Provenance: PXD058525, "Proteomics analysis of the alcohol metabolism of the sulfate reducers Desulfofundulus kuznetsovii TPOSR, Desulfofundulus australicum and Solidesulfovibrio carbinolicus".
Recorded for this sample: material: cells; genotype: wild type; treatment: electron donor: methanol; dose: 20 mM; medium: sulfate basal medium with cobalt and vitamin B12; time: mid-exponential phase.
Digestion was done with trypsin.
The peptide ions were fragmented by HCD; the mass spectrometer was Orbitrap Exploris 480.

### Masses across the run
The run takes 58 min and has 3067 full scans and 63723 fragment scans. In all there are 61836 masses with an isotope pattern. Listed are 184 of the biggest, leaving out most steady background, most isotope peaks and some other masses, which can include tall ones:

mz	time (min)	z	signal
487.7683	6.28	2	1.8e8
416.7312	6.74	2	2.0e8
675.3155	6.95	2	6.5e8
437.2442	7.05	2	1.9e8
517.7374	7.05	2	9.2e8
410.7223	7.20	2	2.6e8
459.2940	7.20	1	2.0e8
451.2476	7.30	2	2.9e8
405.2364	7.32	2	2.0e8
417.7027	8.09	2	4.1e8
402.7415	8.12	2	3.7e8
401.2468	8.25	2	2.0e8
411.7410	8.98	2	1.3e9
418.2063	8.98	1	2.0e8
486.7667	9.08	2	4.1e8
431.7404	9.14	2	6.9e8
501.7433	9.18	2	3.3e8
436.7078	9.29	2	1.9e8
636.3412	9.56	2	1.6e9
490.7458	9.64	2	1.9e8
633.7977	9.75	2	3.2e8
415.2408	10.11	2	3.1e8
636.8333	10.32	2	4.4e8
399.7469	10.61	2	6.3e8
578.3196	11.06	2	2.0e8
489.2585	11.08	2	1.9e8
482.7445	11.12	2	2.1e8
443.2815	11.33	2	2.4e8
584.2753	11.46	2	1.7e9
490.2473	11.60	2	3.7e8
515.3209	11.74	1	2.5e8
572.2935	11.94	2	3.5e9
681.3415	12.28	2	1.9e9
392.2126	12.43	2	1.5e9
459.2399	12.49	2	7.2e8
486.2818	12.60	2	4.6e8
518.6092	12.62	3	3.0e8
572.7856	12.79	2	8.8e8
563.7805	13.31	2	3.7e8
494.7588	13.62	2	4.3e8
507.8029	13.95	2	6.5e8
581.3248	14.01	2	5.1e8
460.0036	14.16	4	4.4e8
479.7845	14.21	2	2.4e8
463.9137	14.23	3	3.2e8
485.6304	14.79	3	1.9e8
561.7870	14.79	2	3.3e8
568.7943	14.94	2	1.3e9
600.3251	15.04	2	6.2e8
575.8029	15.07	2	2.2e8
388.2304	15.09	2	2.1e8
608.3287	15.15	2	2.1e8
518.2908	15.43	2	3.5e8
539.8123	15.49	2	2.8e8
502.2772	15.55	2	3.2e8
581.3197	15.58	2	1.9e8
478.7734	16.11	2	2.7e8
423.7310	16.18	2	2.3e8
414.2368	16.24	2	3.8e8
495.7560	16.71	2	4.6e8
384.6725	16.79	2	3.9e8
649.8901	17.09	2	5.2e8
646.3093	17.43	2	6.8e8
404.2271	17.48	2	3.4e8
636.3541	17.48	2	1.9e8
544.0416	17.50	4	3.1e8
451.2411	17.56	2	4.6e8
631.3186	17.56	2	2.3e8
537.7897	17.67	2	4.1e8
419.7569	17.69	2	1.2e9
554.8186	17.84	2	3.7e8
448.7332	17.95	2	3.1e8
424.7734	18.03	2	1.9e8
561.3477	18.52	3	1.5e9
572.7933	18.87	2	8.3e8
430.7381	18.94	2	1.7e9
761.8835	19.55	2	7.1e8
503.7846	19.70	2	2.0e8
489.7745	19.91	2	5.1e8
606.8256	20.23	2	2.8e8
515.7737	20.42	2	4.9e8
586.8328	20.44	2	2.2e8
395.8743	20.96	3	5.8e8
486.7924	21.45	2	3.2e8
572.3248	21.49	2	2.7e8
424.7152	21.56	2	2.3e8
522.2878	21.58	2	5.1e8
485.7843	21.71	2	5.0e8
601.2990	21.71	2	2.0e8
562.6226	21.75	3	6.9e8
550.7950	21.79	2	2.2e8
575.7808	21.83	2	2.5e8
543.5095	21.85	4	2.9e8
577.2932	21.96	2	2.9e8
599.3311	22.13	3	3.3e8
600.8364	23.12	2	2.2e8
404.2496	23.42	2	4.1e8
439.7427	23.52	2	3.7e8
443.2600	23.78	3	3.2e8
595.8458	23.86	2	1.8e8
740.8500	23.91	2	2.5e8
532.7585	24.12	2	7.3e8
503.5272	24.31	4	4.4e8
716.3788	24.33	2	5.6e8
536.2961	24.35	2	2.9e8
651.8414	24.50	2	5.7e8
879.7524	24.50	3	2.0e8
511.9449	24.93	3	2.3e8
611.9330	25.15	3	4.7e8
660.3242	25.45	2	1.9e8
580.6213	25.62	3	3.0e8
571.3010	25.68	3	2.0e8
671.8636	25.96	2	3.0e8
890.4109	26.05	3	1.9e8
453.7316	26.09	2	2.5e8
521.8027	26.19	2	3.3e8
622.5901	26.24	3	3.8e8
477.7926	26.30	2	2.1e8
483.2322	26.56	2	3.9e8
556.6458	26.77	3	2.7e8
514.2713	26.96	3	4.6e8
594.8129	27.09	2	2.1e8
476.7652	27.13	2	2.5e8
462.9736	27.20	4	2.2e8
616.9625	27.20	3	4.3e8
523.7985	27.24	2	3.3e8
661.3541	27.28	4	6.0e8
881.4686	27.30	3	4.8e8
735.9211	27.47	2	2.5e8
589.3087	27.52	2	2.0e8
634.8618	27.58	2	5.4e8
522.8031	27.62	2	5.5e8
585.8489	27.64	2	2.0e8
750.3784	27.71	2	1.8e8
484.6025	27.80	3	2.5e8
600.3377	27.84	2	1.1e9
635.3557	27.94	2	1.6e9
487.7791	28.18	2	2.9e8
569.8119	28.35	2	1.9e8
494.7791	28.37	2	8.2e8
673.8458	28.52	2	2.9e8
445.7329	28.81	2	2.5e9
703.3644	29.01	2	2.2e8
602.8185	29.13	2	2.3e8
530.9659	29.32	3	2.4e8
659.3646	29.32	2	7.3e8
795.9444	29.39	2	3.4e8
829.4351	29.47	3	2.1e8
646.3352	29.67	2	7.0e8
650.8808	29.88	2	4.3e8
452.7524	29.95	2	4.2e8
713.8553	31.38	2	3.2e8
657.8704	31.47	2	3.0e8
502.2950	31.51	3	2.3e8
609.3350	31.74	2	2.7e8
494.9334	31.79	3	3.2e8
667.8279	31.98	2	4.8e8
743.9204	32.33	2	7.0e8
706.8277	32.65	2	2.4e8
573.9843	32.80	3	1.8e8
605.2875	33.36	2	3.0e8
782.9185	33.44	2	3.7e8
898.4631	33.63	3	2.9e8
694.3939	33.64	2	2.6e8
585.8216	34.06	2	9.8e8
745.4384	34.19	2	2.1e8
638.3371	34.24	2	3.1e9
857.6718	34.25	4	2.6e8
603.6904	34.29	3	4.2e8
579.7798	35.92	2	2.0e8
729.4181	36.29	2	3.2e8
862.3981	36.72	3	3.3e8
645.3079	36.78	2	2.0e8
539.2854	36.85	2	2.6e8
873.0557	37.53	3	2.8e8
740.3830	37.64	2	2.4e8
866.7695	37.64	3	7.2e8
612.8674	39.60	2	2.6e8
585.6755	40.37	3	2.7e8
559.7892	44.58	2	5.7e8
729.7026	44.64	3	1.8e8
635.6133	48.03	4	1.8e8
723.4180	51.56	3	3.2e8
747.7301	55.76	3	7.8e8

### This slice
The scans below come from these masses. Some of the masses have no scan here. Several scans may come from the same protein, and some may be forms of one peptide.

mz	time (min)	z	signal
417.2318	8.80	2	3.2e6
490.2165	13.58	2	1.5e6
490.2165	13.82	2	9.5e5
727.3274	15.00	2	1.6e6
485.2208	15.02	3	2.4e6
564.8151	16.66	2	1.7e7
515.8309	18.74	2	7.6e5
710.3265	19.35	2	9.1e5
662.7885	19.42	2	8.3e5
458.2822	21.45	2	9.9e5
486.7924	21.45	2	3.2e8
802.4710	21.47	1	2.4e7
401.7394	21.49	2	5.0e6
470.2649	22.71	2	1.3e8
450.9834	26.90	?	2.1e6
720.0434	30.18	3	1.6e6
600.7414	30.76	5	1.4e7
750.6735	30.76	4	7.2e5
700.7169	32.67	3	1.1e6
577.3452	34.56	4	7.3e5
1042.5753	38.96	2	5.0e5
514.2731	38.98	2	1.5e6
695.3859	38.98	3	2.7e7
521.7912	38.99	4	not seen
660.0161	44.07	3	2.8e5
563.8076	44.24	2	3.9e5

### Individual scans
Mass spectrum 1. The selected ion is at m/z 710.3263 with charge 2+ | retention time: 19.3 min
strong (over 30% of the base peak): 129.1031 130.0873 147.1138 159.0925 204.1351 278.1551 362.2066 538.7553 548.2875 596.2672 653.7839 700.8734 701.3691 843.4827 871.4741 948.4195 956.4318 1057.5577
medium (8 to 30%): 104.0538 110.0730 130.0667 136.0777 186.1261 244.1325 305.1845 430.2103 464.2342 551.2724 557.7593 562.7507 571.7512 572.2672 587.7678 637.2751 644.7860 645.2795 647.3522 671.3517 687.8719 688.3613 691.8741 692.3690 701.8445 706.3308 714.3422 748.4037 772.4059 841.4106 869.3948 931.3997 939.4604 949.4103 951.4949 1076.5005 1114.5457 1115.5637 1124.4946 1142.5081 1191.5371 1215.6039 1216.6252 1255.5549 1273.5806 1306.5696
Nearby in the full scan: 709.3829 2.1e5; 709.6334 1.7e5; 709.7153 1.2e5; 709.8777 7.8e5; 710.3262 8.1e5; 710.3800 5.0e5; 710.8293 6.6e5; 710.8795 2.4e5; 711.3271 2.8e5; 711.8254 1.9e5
Matched peaks:
y1+ 147.1138
y2+ 278.1551
y3+ 464.2342
y4+ 551.2724
y5+ 714.3422
y7+ 948.4195
y8+ 1076.5005
y8++ 538.7553
y9+ 1191.5371
y9++ 596.2672
y10+ 1306.5696
y10++ 653.7839
b6+ 706.3308
b7+ 869.3948
b8+ 956.4318
b9+ 1142.5081
b9++ 571.7512
b10++ 637.2751
y1-H2O+ 129.1031
y1-NH3+ 130.0873
y7-NH3+ 931.3997
y9-NH3++ 587.7678
y10-H2O++ 644.7860
y10-NH3++ 645.2795
b9-H2O+ 1124.4946
b9-H2O++ 562.7507
b10-H2O+ 1255.5549
internal DK 244.1325
immonium M 104.0538
immonium H 110.0730
immonium Y 136.0777
immonium W 159.0925
Peptide matches:
1. LDDKD[Dehydrated]HYSWMK: highly likely, 90%

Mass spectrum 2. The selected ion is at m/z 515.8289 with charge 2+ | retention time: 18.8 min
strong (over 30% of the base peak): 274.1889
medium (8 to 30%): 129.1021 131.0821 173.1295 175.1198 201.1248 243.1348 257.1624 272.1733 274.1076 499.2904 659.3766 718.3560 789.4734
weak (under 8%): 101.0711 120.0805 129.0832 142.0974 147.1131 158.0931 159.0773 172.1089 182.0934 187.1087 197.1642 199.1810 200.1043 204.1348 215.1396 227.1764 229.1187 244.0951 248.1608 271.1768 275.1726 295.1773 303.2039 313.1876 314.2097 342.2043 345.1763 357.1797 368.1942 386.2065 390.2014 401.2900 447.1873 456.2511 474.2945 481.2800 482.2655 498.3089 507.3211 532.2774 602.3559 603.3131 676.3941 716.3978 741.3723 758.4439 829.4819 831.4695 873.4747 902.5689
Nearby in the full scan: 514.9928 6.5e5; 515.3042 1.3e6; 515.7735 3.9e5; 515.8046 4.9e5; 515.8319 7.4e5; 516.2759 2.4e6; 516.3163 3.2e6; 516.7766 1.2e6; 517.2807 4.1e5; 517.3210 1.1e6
Matched peaks:
y1+ 147.1131
y2+ 248.1608
y6+ 676.3941
y7+ 789.4734
y1-H2O+ 129.1021
precursor-NH3++ 507.3211
Peptide matches:
1. KIIDTVLTK: more likely than not, 65%
2. another sequence or form: less likely, 35%
Looks chimeric with: TVLLAAADQK/2 at m/z 515.30, with b2+ 201.1248, y2+ 275.1726, b3+ 314.2097, y3+ 390.2014, y5+ 532.2774, y6+ 603.3131, y7+ 716.3978, y8+ 829.4819

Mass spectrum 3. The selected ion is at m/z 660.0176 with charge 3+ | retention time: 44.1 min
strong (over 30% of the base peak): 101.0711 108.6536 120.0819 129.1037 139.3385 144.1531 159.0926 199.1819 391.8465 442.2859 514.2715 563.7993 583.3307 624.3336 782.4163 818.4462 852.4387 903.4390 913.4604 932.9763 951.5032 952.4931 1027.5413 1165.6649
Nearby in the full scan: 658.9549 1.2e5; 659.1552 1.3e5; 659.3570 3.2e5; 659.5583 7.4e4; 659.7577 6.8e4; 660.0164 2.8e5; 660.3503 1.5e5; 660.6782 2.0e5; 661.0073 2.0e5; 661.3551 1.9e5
Matched peaks: no assignments
Peptide matches: none found

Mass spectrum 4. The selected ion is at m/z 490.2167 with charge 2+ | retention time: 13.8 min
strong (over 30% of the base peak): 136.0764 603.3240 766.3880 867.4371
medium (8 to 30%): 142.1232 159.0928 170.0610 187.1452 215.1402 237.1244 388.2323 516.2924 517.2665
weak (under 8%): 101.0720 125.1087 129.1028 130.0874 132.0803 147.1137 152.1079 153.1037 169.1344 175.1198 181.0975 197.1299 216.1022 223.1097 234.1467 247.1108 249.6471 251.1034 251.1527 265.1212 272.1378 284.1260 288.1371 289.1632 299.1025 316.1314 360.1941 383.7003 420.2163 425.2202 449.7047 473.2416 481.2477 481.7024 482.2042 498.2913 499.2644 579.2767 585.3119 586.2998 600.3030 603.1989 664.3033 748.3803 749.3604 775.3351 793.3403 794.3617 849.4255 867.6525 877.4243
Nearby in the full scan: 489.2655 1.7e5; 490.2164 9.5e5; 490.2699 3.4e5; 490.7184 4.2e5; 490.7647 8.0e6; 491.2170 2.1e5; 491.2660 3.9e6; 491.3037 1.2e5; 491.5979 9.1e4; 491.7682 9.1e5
Matched peaks:
y1+ 147.1137
y2+ 234.1467
y4+ 420.2163
y5+ 517.2665
y6+ 664.3033
y7+ 793.3403
b2+ 316.1314
y1-H2O+ 129.1028
y1-NH3+ 130.0874
y6-CH4SO+ 600.3030
y7-H2O+ 775.3351
a2+ 288.1371
precursor-NH3++ 481.7024
immonium W 159.0928
precursor-NH3++ iso1 482.2042
Peptide matches:
1. WEM[Oxidation]PGESK: highly likely, 90%

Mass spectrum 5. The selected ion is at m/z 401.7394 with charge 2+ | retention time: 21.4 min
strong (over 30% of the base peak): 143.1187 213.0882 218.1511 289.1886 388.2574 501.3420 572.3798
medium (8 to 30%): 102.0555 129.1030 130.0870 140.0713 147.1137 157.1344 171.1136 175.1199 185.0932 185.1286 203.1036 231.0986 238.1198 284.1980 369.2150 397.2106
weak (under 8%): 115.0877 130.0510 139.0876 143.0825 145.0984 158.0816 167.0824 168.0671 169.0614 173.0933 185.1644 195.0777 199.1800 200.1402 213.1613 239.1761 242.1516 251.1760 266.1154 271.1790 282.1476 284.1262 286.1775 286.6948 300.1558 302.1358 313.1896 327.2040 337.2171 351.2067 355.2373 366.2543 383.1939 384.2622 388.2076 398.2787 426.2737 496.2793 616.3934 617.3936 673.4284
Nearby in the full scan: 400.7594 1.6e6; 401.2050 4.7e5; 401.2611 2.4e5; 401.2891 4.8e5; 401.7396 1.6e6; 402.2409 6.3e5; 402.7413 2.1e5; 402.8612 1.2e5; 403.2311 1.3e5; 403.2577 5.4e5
Matched peaks:
y1+ 147.1137
y2+ 218.1511
y3+ 289.1886
y4+ 388.2574
y5+ 501.3420
y5++ 251.1760
y6+ 572.3798
y6++ 286.6948
y7+ 673.4284
y7++ 337.2171
b2+ 231.0986
b3+ 302.1358
y1-H2O+ 129.1030
y1-NH3+ 130.0870
y2-H2O+ 200.1402
y3-H2O+ 271.1790
b2-H2O+ 213.0882
b3-H2O+ 284.1262
b4-H2O+ 397.2106
b5-H2O+ 496.2793
a1+ 102.0555
a2+ 203.1036
internal AA-CO 115.0877
internal AA 143.0825
internal VA-CO 143.1187
internal TA-CO 145.0984
internal AI-CO 157.1344
internal VA 171.1136
internal TA 173.0933
internal AI 185.1286
internal IV-CO 185.1644
internal IV 213.1613
internal VAA 242.1516
internal AIV 284.1980
internal TAI 286.1775
internal AIVA 355.2373
Peptide matches:
1. ETAIVAAK: almost certain, 99%

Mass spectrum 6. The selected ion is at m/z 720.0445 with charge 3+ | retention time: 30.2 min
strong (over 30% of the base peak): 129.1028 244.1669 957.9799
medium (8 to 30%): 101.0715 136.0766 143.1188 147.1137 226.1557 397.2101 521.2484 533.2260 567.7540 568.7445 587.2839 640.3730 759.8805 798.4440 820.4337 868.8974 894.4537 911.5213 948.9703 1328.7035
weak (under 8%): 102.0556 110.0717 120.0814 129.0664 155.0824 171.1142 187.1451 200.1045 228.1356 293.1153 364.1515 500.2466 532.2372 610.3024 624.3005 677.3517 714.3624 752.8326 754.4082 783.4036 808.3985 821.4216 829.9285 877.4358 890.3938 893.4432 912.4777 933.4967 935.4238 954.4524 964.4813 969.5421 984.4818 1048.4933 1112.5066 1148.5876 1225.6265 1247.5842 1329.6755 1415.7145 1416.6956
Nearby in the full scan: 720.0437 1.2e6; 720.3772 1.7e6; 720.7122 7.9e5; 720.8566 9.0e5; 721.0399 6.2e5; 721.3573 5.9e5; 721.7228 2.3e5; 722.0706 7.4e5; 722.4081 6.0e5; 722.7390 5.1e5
Matched peaks:
y1+ 147.1137
y2+ 244.1669
y6+ 640.3730
y8+ 798.4440
y9+ 911.5213
y16++ 829.9285
y20+++ 677.3517
b2+ 129.0664
b3+ 200.1045
b6+ 500.2466
b7+ 587.2839
b9+ 783.4036
b11++ 532.2372
b12++ 567.7540
b13+ 1247.5842
b13++ 624.3005
b16++ 759.8805
b17++ 808.3985
b20++ 957.9799
y1-H2O+ 129.1028
y2-H2O+ 226.1557
y16-NH3++ 821.4216
b20-H2O++ 948.9703
a2+ 101.0715
precursor-NH3+++ 714.3624
internal IG-CO 143.1188
internal IG 171.1142
internal PIAD 397.2101
immonium E 102.0556
Peptide matches:
1. GAAGDKSPVEEALIGTPIADPK, carrying a sodium ion in place of a proton (+21.982 Da) at an undetermined site: highly likely, 90%

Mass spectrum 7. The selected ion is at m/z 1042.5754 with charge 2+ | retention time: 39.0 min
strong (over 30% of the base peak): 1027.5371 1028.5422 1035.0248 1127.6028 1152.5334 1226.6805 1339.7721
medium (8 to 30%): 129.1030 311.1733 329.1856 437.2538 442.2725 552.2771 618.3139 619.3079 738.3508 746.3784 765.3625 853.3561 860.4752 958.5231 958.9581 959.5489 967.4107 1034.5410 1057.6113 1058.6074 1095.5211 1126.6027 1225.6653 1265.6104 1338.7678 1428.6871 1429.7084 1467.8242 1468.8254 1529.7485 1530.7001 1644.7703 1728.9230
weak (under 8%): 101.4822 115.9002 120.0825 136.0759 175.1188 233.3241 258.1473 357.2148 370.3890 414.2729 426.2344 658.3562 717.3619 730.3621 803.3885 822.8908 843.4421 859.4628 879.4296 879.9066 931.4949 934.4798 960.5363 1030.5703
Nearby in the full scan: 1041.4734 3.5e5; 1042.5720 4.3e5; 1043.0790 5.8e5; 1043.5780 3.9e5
Matched peaks:
y1+ 175.1188
y4+ 442.2725
y7+ 843.4421
y9+ 1027.5371
y10+ 1126.6027
y11+ 1225.6653
y12+ 1338.7678
b3+ 357.2148
b5+ 618.3139
b6+ 746.3784
b7+ 859.4628
b8+ 958.5231
b9+ 1057.6113
immonium F 120.0825
b9+ iso1 1058.6074
Peptide matches:
1. KIDNFQLVVPSTWNLGPR: almost certain, 99%

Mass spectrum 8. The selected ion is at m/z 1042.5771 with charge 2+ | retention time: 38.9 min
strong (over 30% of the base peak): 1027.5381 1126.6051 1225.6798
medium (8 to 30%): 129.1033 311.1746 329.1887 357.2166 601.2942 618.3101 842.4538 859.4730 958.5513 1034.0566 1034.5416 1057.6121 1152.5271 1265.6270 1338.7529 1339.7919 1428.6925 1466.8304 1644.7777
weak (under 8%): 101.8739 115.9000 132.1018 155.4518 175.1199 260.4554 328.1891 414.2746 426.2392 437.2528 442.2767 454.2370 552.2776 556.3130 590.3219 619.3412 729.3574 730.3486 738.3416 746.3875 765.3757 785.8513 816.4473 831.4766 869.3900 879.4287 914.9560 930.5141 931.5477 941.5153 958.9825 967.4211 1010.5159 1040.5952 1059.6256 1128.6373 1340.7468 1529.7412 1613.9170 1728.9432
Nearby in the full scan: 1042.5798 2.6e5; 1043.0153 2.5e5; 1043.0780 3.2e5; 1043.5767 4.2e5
Same precursor as scan 7 and at about the same time. The peaks in common include that scan's b7+, b9+, y1+, y4+, y9+, y10+, y11+ and y12+.
Matched peaks:
y1+ 175.1199
y3+ 329.1887
y4+ 442.2767
y5+ 556.3130
y9+ 1027.5381
y10+ 1126.6051
y11+ 1225.6798
y12+ 1338.7529
y13+ 1466.8304
y14+ 1613.9170
b3+ 357.2166
b6+ 746.3875
b7+ 859.4730
b8+ 958.5513
b9+ 1057.6121
y9-NH3+ 1010.5159
b4-NH3+ 454.2370
b5-NH3+ 601.2942
b6-NH3+ 729.3574
b7-NH3+ 842.4538
b8-NH3+ 941.5153
b9-NH3+ 1040.5952
a7+ 831.4766
precursor-NH3++ 1034.0566
Peptide matches:
1. KIDNFQLVVPSTWNLGPR: almost certain, 99%

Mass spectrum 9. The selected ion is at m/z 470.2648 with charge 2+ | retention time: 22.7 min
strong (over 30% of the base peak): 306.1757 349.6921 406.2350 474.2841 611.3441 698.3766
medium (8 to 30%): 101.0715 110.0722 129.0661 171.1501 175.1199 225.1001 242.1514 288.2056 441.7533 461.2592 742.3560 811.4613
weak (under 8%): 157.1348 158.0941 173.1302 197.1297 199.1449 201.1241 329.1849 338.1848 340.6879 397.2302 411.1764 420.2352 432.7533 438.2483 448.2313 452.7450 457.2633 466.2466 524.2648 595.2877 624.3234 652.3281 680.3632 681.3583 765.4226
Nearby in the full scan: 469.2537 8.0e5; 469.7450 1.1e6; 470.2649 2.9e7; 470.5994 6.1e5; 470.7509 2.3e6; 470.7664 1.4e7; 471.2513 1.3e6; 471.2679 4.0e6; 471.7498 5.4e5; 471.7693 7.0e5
Matched peaks:
y1+ 175.1199
y2+ 288.2056
y3+ 474.2841
y4+ 611.3441
y4++ 306.1757
y5+ 698.3766
y5++ 349.6921
y6+ 811.4613
y6++ 406.2350
y7++ 441.7533
b2+ 129.0661
b3+ 242.1514
b4+ 329.1849
b5+ 466.2466
b6+ 652.3281
y1-NH3+ 158.0941
y3-NH3+ 457.2633
y5-H2O+ 680.3632
y5-H2O++ 340.6879
y6-H2O++ 397.2302
b5-H2O+ 448.2313
a2+ 101.0715
a5+ 438.2483
precursor-H2O++ 461.2592
internal LS-CO 173.1302
internal LS 201.1241
internal SH 225.1001
internal LSH 338.1848
internal SHW 411.1764
internal LSHW 524.2648
immonium H 110.0722
Peptide matches:
1. GALSHWIR: almost certain, 99%

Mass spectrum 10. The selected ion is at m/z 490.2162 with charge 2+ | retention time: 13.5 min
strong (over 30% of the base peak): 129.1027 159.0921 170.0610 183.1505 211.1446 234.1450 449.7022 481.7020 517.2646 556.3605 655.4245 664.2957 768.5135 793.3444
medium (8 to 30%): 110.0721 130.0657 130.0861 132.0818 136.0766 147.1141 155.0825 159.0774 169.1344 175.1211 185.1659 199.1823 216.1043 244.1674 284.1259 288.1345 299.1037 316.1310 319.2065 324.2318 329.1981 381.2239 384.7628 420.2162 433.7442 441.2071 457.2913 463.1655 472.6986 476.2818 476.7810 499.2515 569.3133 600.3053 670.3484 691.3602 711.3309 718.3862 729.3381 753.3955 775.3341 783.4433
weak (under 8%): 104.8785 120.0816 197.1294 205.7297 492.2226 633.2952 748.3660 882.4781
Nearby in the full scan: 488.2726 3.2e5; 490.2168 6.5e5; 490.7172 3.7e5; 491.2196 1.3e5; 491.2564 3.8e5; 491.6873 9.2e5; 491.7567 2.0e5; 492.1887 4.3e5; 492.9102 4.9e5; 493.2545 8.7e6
The same precursor as scan 4 and at about the same time. The peaks in common include scan 4's b2+, y1+, y2+, y4+, y5+, y6+ and y7+.
Matched peaks:
y1+ 147.1141
y2+ 234.1450
y4+ 420.2162
y5+ 517.2646
y6+ 664.2957
y7+ 793.3444
b2+ 316.1310
b3+ 463.1655
y1-H2O+ 129.1027
y1-NH3+ 130.0861
y5-H2O+ 499.2515
y6-CH4SO+ 600.3053
y7-H2O+ 775.3341
a2+ 288.1345
precursor-NH3++ 481.7020
internal PGE 284.1259
immonium W 159.0921
Peptide matches:
1. WEM[Oxidation]PGESK: almost certain, 99%

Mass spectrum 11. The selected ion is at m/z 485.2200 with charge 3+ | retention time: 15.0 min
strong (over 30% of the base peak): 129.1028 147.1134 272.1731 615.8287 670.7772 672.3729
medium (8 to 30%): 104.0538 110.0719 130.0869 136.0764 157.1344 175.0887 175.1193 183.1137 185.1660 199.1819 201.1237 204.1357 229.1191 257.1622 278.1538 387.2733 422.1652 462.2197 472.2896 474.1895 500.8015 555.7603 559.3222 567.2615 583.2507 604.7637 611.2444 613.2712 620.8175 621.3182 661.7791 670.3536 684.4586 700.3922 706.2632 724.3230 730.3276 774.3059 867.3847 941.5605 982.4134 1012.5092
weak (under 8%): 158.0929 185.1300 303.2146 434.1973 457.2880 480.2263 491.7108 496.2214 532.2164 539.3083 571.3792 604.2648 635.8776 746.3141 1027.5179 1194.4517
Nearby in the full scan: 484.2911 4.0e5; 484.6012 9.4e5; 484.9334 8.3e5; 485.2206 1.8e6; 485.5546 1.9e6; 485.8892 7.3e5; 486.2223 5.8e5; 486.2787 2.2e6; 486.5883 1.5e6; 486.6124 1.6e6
Against scan 1, this peptide measures about 34.00 Da heavier. Shared peaks include scan 1's y1+. Moved by the same mass, divided by the ion's charge: scan 1's y7+ to 982.4134, y8++ to 555.7603, y9++ to 613.2712, y10++ to 670.7772.
Matched peaks:
y1+ 147.1134
y3+ 480.2263
y4+ 567.2615
y5+ 730.3276
y6+ 867.3847
y6++ 434.1973
y7+ 982.4134
y7++ 491.7108
y8++ 555.7603
y9++ 613.2712
y10++ 670.7772
b2+ 229.1191
b6+ 724.3230
y1-H2O+ 129.1028
y1-NH3+ 130.0869
y3-H2O+ 462.2197
y9-H2O++ 604.2648
y9-NH3++ 604.7637
y10-H2O++ 661.7791
a2+ 201.1237
immonium M 104.0538
immonium H 110.0719
immonium Y 136.0764
Peptide matches:
1. LDDKDHYSWM[Oxidation]K: highly likely, 90%
2. LDDKDHYSW[Oxidation]MK: less likely, 5%

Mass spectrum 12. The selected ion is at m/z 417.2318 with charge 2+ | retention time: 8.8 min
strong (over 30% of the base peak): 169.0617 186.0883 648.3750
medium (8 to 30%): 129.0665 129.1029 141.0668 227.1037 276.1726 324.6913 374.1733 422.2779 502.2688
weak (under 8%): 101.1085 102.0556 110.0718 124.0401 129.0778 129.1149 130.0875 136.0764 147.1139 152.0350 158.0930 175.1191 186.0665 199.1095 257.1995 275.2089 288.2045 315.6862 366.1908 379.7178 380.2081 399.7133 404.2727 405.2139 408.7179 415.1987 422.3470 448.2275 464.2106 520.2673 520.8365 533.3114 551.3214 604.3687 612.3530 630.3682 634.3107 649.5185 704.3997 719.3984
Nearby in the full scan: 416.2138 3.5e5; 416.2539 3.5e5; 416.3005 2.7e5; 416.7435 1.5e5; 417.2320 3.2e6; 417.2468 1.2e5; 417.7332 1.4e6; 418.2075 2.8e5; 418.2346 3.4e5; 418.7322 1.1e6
Matched peaks:
y1+ 147.1139
y2+ 275.2089
y3+ 422.2779
y4+ 551.3214
y5+ 648.3750
y5++ 324.6913
b2+ 186.0883
y1-H2O+ 129.1029
y1-NH3+ 130.0875
y2-H2O+ 257.1995
y4-H2O+ 533.3114
y5-H2O+ 630.3682
y5-H2O++ 315.6862
y6-H2O++ 379.7178
y6-NH3++ 380.2081
b2-NH3+ 169.0617
a2+ 158.0930
precursor-NH3++ 408.7179
internal PE-CO 199.1095
internal PE 227.1037
internal FK 276.1726
internal PEF 374.1733
internal EFK 405.2139
internal PEFK 502.2688
immonium K 101.1085
immonium E 102.0556
Peptide matches:
1. GQPEFKK: highly likely, 90%

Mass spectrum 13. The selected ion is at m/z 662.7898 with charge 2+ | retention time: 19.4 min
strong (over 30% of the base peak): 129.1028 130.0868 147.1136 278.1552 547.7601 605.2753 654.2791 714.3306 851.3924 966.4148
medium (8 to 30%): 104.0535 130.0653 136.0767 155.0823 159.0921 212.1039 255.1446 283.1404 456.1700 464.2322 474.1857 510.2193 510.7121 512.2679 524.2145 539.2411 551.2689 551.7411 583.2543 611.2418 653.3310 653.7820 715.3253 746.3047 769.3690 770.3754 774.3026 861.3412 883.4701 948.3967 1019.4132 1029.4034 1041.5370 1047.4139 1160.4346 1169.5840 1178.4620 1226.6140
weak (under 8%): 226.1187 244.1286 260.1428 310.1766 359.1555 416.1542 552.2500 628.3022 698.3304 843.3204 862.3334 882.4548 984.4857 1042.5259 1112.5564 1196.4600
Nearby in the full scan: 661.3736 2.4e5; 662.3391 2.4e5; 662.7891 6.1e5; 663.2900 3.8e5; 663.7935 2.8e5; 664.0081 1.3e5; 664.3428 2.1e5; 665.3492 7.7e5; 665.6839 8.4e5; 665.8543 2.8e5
Against scan 1, this peptide measures about 95.07 Da lighter. The peaks in common include that scan's y1+, y2+, y3+, y4+ and y5+. Shifted by that mass, divided by the ion's charge: that scan's b8+ to 861.3412 (b7+ here), b9+ to 1047.4139 (b8+ here), b9++ to 524.2145 (b8++ here).
Matched peaks:
y1+ 147.1136
y2+ 278.1552
y3+ 464.2322
y4+ 551.2689
y5+ 714.3306
y6+ 851.3924
y7+ 966.4148
y8++ 547.7601
y9++ 605.2753
b3+ 359.1555
b4+ 474.1857
b5+ 611.2418
b6+ 774.3026
b7+ 861.3412
b8+ 1047.4139
b8++ 524.2145
b9+ 1178.4620
y1-H2O+ 129.1028
y1-NH3+ 130.0868
y2-H2O+ 260.1428
y7-H2O+ 948.3967
y8-NH3++ 539.2411
b4-H2O+ 456.1700
b7-H2O+ 843.3204
b8-H2O+ 1029.4034
b9-H2O+ 1160.4346
precursor-H2O++ 653.7820
precursor-NH3++ 654.2791
internal DK 244.1286
immonium M 104.0535
immonium Y 136.0767
immonium W 159.0921
Peptide matches:
1. DDKDHYSWMK: almost certain, 99%

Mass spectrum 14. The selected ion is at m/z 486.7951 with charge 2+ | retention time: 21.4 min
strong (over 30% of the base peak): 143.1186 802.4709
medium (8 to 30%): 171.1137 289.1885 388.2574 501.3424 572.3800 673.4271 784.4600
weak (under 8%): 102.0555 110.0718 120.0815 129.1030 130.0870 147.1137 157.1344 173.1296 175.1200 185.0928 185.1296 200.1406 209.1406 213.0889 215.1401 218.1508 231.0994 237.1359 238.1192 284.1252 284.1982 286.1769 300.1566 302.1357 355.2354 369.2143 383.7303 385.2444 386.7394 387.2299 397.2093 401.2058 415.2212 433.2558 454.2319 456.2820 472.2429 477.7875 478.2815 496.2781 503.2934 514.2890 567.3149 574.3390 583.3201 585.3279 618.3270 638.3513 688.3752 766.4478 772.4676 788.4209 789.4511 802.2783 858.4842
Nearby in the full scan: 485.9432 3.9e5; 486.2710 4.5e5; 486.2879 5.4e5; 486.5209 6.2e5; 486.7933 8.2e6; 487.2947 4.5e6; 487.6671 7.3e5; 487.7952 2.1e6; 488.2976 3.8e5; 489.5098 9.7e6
Against scan 5, this peptide measures about 170.11 Da heavier. Shared peaks include scan 5's y1+, y2+, y3+, y4+, y5+, y6+ and y7+. Moved by the same mass: that scan's b2+ to 401.2058 (b4+ here), b3+ to 472.2429 (b5+ here).
Matched peaks:
y1+ 147.1137
y2+ 218.1508
y3+ 289.1885
y4+ 388.2574
y5+ 501.3424
y6+ 572.3800
y7+ 673.4271
y8+ 802.4709
b2+ 171.1137
b3+ 300.1566
b4+ 401.2058
b5+ 472.2429
b6+ 585.3279
y1-H2O+ 129.1030
y1-NH3+ 130.0870
y2-H2O+ 200.1406
y8-H2O+ 784.4600
b5-H2O+ 454.2319
b6-H2O+ 567.3149
a2+ 143.1186
precursor-H2O++ 477.7875
precursor-NH3++ 478.2815
internal AI-CO 157.1344
internal AI 185.1296
internal ET-H2O 213.0889
internal ET 231.0994
internal ETA-H2O 284.1252
internal AIV 284.1982
internal TAI 286.1769
internal ETA 302.1357
internal AIVA 355.2354
internal TAIV 385.2444
internal IETA 415.2212
immonium E 102.0555
Peptide matches:
1. GIETAIVAAK: almost certain, 99%

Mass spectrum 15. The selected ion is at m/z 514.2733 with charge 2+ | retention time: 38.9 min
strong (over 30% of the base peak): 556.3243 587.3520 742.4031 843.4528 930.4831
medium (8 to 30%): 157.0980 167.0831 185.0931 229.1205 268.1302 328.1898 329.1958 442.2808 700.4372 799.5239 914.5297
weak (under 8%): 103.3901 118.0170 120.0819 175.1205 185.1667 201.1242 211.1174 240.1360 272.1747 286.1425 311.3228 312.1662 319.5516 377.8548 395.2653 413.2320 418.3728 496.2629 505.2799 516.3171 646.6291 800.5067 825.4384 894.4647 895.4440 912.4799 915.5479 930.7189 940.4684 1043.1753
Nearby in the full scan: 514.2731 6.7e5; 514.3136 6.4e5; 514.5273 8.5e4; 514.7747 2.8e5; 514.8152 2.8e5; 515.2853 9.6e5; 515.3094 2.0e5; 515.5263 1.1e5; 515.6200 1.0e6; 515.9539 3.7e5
Relative to scan 7, the neutral mass is about 1056.60 Da lighter. The two peak together, so the shorter may have broken off the longer in the ion source. Shared peaks include that scan's y1+, y4+ and y7+.
Matched peaks:
y1+ 175.1205
y2+ 272.1747
y3+ 329.1958
y4+ 442.2808
y5+ 556.3243
y6+ 742.4031
y7+ 843.4528
y8+ 930.4831
b2+ 185.0931
b3+ 286.1425
y3-NH3+ 312.1662
y7-H2O+ 825.4384
y8-H2O+ 912.4799
b2-H2O+ 167.0831
b3-H2O+ 268.1302
a2+ 157.0980
Peptide matches:
1. PSTWNLGPR: almost certain, 99%

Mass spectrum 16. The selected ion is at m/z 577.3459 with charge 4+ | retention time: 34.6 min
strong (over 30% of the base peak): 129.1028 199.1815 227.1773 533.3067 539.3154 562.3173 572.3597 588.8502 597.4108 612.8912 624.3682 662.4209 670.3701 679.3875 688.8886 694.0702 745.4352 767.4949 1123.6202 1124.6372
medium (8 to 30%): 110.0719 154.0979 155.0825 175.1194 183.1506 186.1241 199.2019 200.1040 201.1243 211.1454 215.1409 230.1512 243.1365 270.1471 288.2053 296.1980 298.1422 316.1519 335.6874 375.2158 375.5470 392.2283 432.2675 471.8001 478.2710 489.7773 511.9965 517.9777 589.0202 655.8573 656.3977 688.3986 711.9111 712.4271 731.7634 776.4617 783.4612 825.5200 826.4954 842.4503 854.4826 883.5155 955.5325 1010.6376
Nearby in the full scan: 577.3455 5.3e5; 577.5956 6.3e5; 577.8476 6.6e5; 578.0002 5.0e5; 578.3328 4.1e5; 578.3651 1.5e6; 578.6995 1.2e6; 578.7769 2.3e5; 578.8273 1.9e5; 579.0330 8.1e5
Matched peaks:
y1+ 175.1194
y5+ 533.3067
y6+ 670.3701
y6++ 335.6874
y7+ 783.4612
y7++ 392.2283
y8+ 854.4826
y9+ 955.5325
y9++ 478.2710
y11+ 1123.6202
y11++ 562.3173
y11+++ 375.2158
y14++ 711.9111
y16++ 826.4954
y17+++ 589.0202
y20+++ 694.0702
y21+++ 731.7634
b2+ 227.1773
a2+ 199.1815
internal PAT 270.1471
internal DTV-H2O 298.1422
internal DTV 316.1519
immonium H 110.0719
y11+++ iso1 375.5470
Peptide matches:
1. IIDTVLTKLSVPATALHSTLGR: almost certain, 99%

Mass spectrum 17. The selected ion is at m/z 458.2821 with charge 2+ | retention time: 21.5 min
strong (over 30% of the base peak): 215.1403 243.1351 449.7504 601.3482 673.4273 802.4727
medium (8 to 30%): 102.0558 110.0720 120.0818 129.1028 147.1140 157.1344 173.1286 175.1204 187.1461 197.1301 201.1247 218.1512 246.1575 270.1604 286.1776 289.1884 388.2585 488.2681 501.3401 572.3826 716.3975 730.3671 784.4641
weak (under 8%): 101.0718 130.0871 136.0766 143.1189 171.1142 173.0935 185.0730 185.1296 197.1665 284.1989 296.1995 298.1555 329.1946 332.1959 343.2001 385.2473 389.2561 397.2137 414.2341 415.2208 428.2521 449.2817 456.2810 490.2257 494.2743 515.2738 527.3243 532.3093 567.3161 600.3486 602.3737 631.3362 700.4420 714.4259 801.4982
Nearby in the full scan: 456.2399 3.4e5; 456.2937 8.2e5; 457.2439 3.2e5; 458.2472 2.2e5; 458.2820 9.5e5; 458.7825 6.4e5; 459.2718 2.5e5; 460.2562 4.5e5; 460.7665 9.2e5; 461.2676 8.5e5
Compared with scan 14, the neutral mass is about 57.03 Da lighter. The two peak together, so the shorter may have broken off the longer in the ion source. Shared peaks include that scan's y1+, y2+, y3+, y4+, y5+, y6+, y7+ and y8+. Moved by the same mass: that scan's b3+ to 243.1351 (b2+ here), b5+ to 415.2208 (b4+ here).
Matched peaks:
y1+ 147.1140
y2+ 218.1512
y3+ 289.1884
y4+ 388.2585
y5+ 501.3401
y6+ 572.3826
y7+ 673.4273
y8+ 802.4727
b2+ 243.1351
b4+ 415.2208
y1-H2O+ 129.1028
y1-NH3+ 130.0871
y2-NH3+ 201.1247
y8-H2O+ 784.4641
b4-H2O+ 397.2137
a2+ 215.1403
internal VA-CO 143.1189
internal AI-CO 157.1344
internal VA 171.1142
internal TA 173.0935
internal AI 185.1296
internal AIV 284.1989
internal TAI 286.1776
internal TAIV 385.2473
immonium E 102.0558
Peptide matches:
1. IETAIVAAK: almost certain, 99%

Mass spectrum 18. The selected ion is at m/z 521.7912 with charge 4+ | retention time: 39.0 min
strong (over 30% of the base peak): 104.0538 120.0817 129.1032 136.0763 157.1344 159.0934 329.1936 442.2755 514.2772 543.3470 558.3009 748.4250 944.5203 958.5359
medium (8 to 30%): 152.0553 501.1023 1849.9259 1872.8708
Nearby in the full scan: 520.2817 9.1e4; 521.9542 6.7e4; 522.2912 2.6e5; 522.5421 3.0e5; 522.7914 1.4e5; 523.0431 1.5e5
Same neutral mass as scan 8, at another charge and at about the same time. Shared peaks include scan 8's b8+, y3+ and y4+.
Matched peaks:
y3+ 329.1936
y4+ 442.2755
y9++ 514.2772
b8+ 958.5359
immonium F 120.0817
immonium W 159.0934
Peptide matches:
1. KIDNFQLVVPSTWNLGPR: about even, 60%
2. another sequence or form: about even, 40%

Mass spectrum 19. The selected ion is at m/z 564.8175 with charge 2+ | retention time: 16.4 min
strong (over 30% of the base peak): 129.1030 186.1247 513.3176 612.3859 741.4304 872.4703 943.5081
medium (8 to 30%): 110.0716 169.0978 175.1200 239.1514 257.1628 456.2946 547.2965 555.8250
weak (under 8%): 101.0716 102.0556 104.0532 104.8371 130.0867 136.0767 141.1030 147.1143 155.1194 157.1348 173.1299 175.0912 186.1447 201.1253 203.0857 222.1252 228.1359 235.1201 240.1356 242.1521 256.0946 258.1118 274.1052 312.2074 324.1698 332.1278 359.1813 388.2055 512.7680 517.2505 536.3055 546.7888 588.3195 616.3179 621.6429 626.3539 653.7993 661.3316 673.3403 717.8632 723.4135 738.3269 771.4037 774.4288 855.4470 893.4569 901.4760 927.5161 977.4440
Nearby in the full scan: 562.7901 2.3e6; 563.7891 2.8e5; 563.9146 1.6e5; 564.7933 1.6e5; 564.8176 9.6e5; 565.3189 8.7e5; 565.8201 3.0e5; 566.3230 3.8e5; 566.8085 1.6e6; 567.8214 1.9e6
Matched peaks:
y1+ 175.1200
y4+ 456.2946
y5+ 513.3176
y6+ 612.3859
y7+ 741.4304
y8+ 872.4703
y9+ 943.5081
y10++ 536.3055
b2+ 186.1247
b3+ 257.1628
b4+ 388.2055
b5+ 517.2505
b6+ 616.3179
b7+ 673.3403
y7-H2O+ 723.4135
y8-NH3+ 855.4470
b2-NH3+ 169.0978
b3-H2O+ 239.1514
b3-NH3+ 240.1356
a6+ 588.3195
internal AM-CO 175.0912
internal AM 203.0857
internal AME 332.1278
immonium E 102.0556
immonium M 104.0532
Peptide matches:
1. GKAMEVGPLAR: almost certain, 99%

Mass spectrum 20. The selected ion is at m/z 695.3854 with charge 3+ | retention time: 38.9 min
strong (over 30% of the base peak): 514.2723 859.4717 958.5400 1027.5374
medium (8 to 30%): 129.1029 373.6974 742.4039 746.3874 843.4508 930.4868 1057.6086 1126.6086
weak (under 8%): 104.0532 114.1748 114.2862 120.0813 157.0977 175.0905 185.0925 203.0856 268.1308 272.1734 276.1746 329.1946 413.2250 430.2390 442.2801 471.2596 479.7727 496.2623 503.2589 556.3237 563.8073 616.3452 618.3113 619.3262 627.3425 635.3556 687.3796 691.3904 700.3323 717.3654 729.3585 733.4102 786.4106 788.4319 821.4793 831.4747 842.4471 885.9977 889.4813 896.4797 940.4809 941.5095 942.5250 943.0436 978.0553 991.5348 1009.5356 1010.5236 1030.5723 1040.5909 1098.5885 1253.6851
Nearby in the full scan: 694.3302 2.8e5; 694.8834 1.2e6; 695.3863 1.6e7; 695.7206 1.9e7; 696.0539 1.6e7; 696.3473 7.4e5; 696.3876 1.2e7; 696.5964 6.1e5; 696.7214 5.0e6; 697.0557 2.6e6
Same neutral mass as scan 7, at another charge and at about the same time. Recurring here: scan 7's b6+, b7+, b8+, b9+, y4+, y7+, y9+ and y10+.
Matched peaks:
y2+ 272.1734
y3+ 329.1946
y4+ 442.2801
y5+ 556.3237
y6+ 742.4039
y7+ 843.4508
y8+ 930.4868
y9+ 1027.5374
y9++ 514.2723
y10+ 1126.6086
y10++ 563.8073
b4+ 471.2596
b6+ 746.3874
b6++ 373.6974
b7+ 859.4717
b7++ 430.2390
b8+ 958.5400
b8++ 479.7727
b9+ 1057.6086
y7-H2O++ 413.2250
y9-H2O+ 1009.5356
b6-NH3+ 729.3585
b7-NH3+ 842.4471
b8-NH3+ 941.5095
b9-NH3+ 1040.5909
a7+ 831.4747
internal PS-CO 157.0977
internal PS 185.0925
immonium F 120.0813
Peptide matches:
1. KIDNFQLVVPSTWNLGPR: almost certain, 99%
Looks chimeric with: TKGEAAVEIAAGVTTALEQAR/3 at m/z 696.05, with y4+ 503.2589, y5+ 616.3452, y6+ 687.3796, y7+ 788.4319, y8+ 889.4813, b12+ 1098.5885

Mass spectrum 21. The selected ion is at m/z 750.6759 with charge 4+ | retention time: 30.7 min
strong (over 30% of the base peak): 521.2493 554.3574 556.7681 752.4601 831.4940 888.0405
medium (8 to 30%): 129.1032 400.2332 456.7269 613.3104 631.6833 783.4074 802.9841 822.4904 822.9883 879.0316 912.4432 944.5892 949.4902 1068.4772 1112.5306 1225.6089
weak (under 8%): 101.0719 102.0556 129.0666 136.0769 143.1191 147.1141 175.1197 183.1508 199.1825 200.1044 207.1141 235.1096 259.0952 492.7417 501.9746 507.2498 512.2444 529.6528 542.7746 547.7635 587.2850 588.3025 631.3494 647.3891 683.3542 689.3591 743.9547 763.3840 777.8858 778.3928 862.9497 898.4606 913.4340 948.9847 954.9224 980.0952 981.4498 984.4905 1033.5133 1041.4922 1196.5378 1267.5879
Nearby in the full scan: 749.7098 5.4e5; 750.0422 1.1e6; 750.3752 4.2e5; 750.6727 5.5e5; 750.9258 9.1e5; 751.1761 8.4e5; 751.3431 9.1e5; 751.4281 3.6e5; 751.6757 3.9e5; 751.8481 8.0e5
Against scan 6, this peptide measures about 841.56 Da heavier. Shared peaks include that scan's b2+, b3+, b7+ and b9+.
Matched peaks:
y1+ 175.1197
y9++ 554.3574
y11++ 647.3891
y13++ 752.4601
y13+++ 501.9746
y14++ 802.9841
y15++ 831.4940
y16++ 888.0405
y18++ 980.0952
b2+ 129.0666
b3+ 200.1044
b7+ 587.2850
b9+ 783.4074
b10+ 912.4432
b10++ 456.7269
b11+ 1041.4922
b11++ 521.2493
b12+ 1112.5306
b12++ 556.7681
b13+ 1225.6089
b13++ 613.3104
y15-H2O++ 822.4904
y15-NH3++ 822.9883
y16-H2O++ 879.0316
b11-H2O++ 512.2444
b12-H2O++ 547.7635
b15-H2O++ 689.3591
a2+ 101.0719
internal EE 259.0952
immonium E 102.0556
Peptide matches:
1. GAAGDKSPVEEALIGTPIADPKRPVEILR: almost certain, 99%

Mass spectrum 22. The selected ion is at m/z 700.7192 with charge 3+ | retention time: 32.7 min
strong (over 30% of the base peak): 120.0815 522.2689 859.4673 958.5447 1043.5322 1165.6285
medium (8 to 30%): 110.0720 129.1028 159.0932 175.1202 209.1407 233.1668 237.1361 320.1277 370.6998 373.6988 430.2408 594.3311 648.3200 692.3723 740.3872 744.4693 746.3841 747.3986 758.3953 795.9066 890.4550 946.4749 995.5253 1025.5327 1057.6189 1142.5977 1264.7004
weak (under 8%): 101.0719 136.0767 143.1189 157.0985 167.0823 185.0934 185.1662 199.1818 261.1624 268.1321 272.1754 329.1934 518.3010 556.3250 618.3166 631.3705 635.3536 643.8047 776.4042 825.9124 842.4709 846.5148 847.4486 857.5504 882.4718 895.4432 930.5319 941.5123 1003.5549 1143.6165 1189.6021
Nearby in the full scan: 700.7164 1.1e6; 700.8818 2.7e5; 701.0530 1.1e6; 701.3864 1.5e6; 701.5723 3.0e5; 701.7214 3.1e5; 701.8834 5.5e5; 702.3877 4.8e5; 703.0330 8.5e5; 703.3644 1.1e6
Relative to scan 8, the neutral mass is about 16.00 Da heavier. The peaks in common include scan 8's b6+, b7+, b8+, b9+, y1+, y3+ and y5+. Shifted by that mass: that scan's y9+ to 1043.5322, y10+ to 1142.5977.
Matched peaks:
y1+ 175.1202
y2+ 272.1754
y3+ 329.1934
y5+ 556.3250
y6+ 758.3953
y8+ 946.4749
y9+ 1043.5322
y9++ 522.2689
y10+ 1142.5977
b5+ 618.3166
b6+ 746.3841
b6++ 373.6988
b7+ 859.4673
b7++ 430.2408
b8+ 958.5447
b9+ 1057.6189
y9-H2O+ 1025.5327
b8-NH3+ 941.5123
internal PS-CO 157.0985
internal PS-H2O 167.0823
internal PS 185.0934
immonium Q 101.0719
immonium F 120.0815
immonium W 159.0932
Peptide matches:
1. KIDNFQLVVPSTW[Oxidation]NLGPR: more likely than not, 75%
2. another sequence or form: less likely, 25%

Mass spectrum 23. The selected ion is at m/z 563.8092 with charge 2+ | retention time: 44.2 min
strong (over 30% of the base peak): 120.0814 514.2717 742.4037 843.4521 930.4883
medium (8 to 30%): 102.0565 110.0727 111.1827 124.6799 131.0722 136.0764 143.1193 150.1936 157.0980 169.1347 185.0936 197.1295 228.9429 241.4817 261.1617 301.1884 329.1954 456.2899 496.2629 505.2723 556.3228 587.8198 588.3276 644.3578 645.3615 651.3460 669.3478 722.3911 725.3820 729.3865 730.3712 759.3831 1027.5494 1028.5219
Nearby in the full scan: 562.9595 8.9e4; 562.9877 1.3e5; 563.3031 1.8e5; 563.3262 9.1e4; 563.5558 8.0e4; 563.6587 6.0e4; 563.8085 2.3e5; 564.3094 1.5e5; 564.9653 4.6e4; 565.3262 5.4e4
Against scan 15, this peptide measures about 99.07 Da heavier. The peaks in common include scan 15's y3+, y5+, y6+, y7+ and y8+.
Matched peaks:
y3+ 329.1954
y5+ 556.3228
y6+ 742.4037
y7+ 843.4521
y8+ 930.4883
y9++ 514.2717
b2+ 197.1295
y6-NH3+ 725.3820
y9-H2O++ 505.2723
a2+ 169.1347
internal PS-CO 157.0980
internal PS 185.0936
Peptide matches:
1. VPSTWNLGPR: almost certain, 99%

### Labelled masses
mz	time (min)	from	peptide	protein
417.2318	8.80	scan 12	GQPEFKK	Periplasmic [NiFe] hydrogenase large subunit (A0A4V0YR16)
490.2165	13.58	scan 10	WEM[Oxidation]PGESK	Periplasmic [NiFe] hydrogenase large subunit (A0A4V0YR16)
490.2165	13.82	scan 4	WEM[Oxidation]PGESK	Periplasmic [NiFe] hydrogenase large subunit (A0A4V0YR16)
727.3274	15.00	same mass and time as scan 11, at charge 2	LDDKDHYSWM[Oxidation]K (site uncertain)	Periplasmic [NiFe] hydrogenase large subunit (A0A4V0YR16)
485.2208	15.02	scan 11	LDDKDHYSWM[Oxidation]K (site uncertain)	Periplasmic [NiFe] hydrogenase large subunit (A0A4V0YR16)
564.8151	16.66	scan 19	GKAMEVGPLAR	Periplasmic [NiFe] hydrogenase large subunit (A0A4V0YR16)
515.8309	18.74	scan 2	KIIDTVLTK (uncertain)	Periplasmic [NiFe] hydrogenase large subunit (A0A4V0YR16), if the peptide is right
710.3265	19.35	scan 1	LDDKD[Dehydrated]HYSWMK	Periplasmic [NiFe] hydrogenase large subunit (A0A4V0YR16)
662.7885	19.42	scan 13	DDKDHYSWMK	Periplasmic [NiFe] hydrogenase large subunit (A0A4V0YR16)
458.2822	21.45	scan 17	IETAIVAAK	Periplasmic [NiFe] hydrogenase large subunit (A0A4V0YR16)
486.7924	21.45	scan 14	GIETAIVAAK	Periplasmic [NiFe] hydrogenase large subunit (A0A4V0YR16)
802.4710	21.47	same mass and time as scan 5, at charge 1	ETAIVAAK	Periplasmic [NiFe] hydrogenase large subunit (A0A4V0YR16)
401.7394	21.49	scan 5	ETAIVAAK	Periplasmic [NiFe] hydrogenase large subunit (A0A4V0YR16)
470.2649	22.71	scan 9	GALSHWIR	Periplasmic [NiFe] hydrogenase large subunit (A0A4V0YR16)
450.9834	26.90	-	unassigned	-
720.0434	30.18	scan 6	GAAGDKSPVEEALIGTPIADPK, carrying a sodium ion in place of a proton (+21.982 Da) at an undetermined site	Periplasmic [NiFe] hydrogenase large subunit (A0A4V0YR16)
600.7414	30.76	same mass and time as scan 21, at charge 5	GAAGDKSPVEEALIGTPIADPKRPVEILR	Periplasmic [NiFe] hydrogenase large subunit (A0A4V0YR16)
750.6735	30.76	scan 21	GAAGDKSPVEEALIGTPIADPKRPVEILR	Periplasmic [NiFe] hydrogenase large subunit (A0A4V0YR16)
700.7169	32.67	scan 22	KIDNFQLVVPSTW[Oxidation]NLGPR (uncertain)	Periplasmic [NiFe] hydrogenase large subunit (A0A4V0YR16), if the peptide is right
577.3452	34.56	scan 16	IIDTVLTKLSVPATALHSTLGR	Periplasmic [NiFe] hydrogenase large subunit (A0A4V0YR16)
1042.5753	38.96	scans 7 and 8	KIDNFQLVVPSTWNLGPR	Periplasmic [NiFe] hydrogenase large subunit (A0A4V0YR16)
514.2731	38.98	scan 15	PSTWNLGPR	Periplasmic [NiFe] hydrogenase large subunit (A0A4V0YR16)
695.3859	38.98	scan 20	KIDNFQLVVPSTWNLGPR	Periplasmic [NiFe] hydrogenase large subunit (A0A4V0YR16)
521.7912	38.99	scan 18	KIDNFQLVVPSTWNLGPR (uncertain)	Periplasmic [NiFe] hydrogenase large subunit (A0A4V0YR16), if the peptide is right
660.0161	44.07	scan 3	unassigned	-
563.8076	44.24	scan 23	VPSTWNLGPR	Periplasmic [NiFe] hydrogenase large subunit (A0A4V0YR16)

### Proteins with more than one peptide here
- Scans 1, 4, 5, 6, 7, 8, 9, 10, 11, 12, 13, 14, 15, 16, 17, 19, 20, 21 and 23: 15 peptides of Periplasmic [NiFe] hydrogenase large subunit (C3Y92_13770, A0A4V0YR16, Solidesulfovibrio carbinolicus). These scans cover residues 362-372, 378-388, 396-424, 429-438, 460-467, 477-484 and 489-535 of its 564 residues. Scans 2, 18 and 22 may belong here too.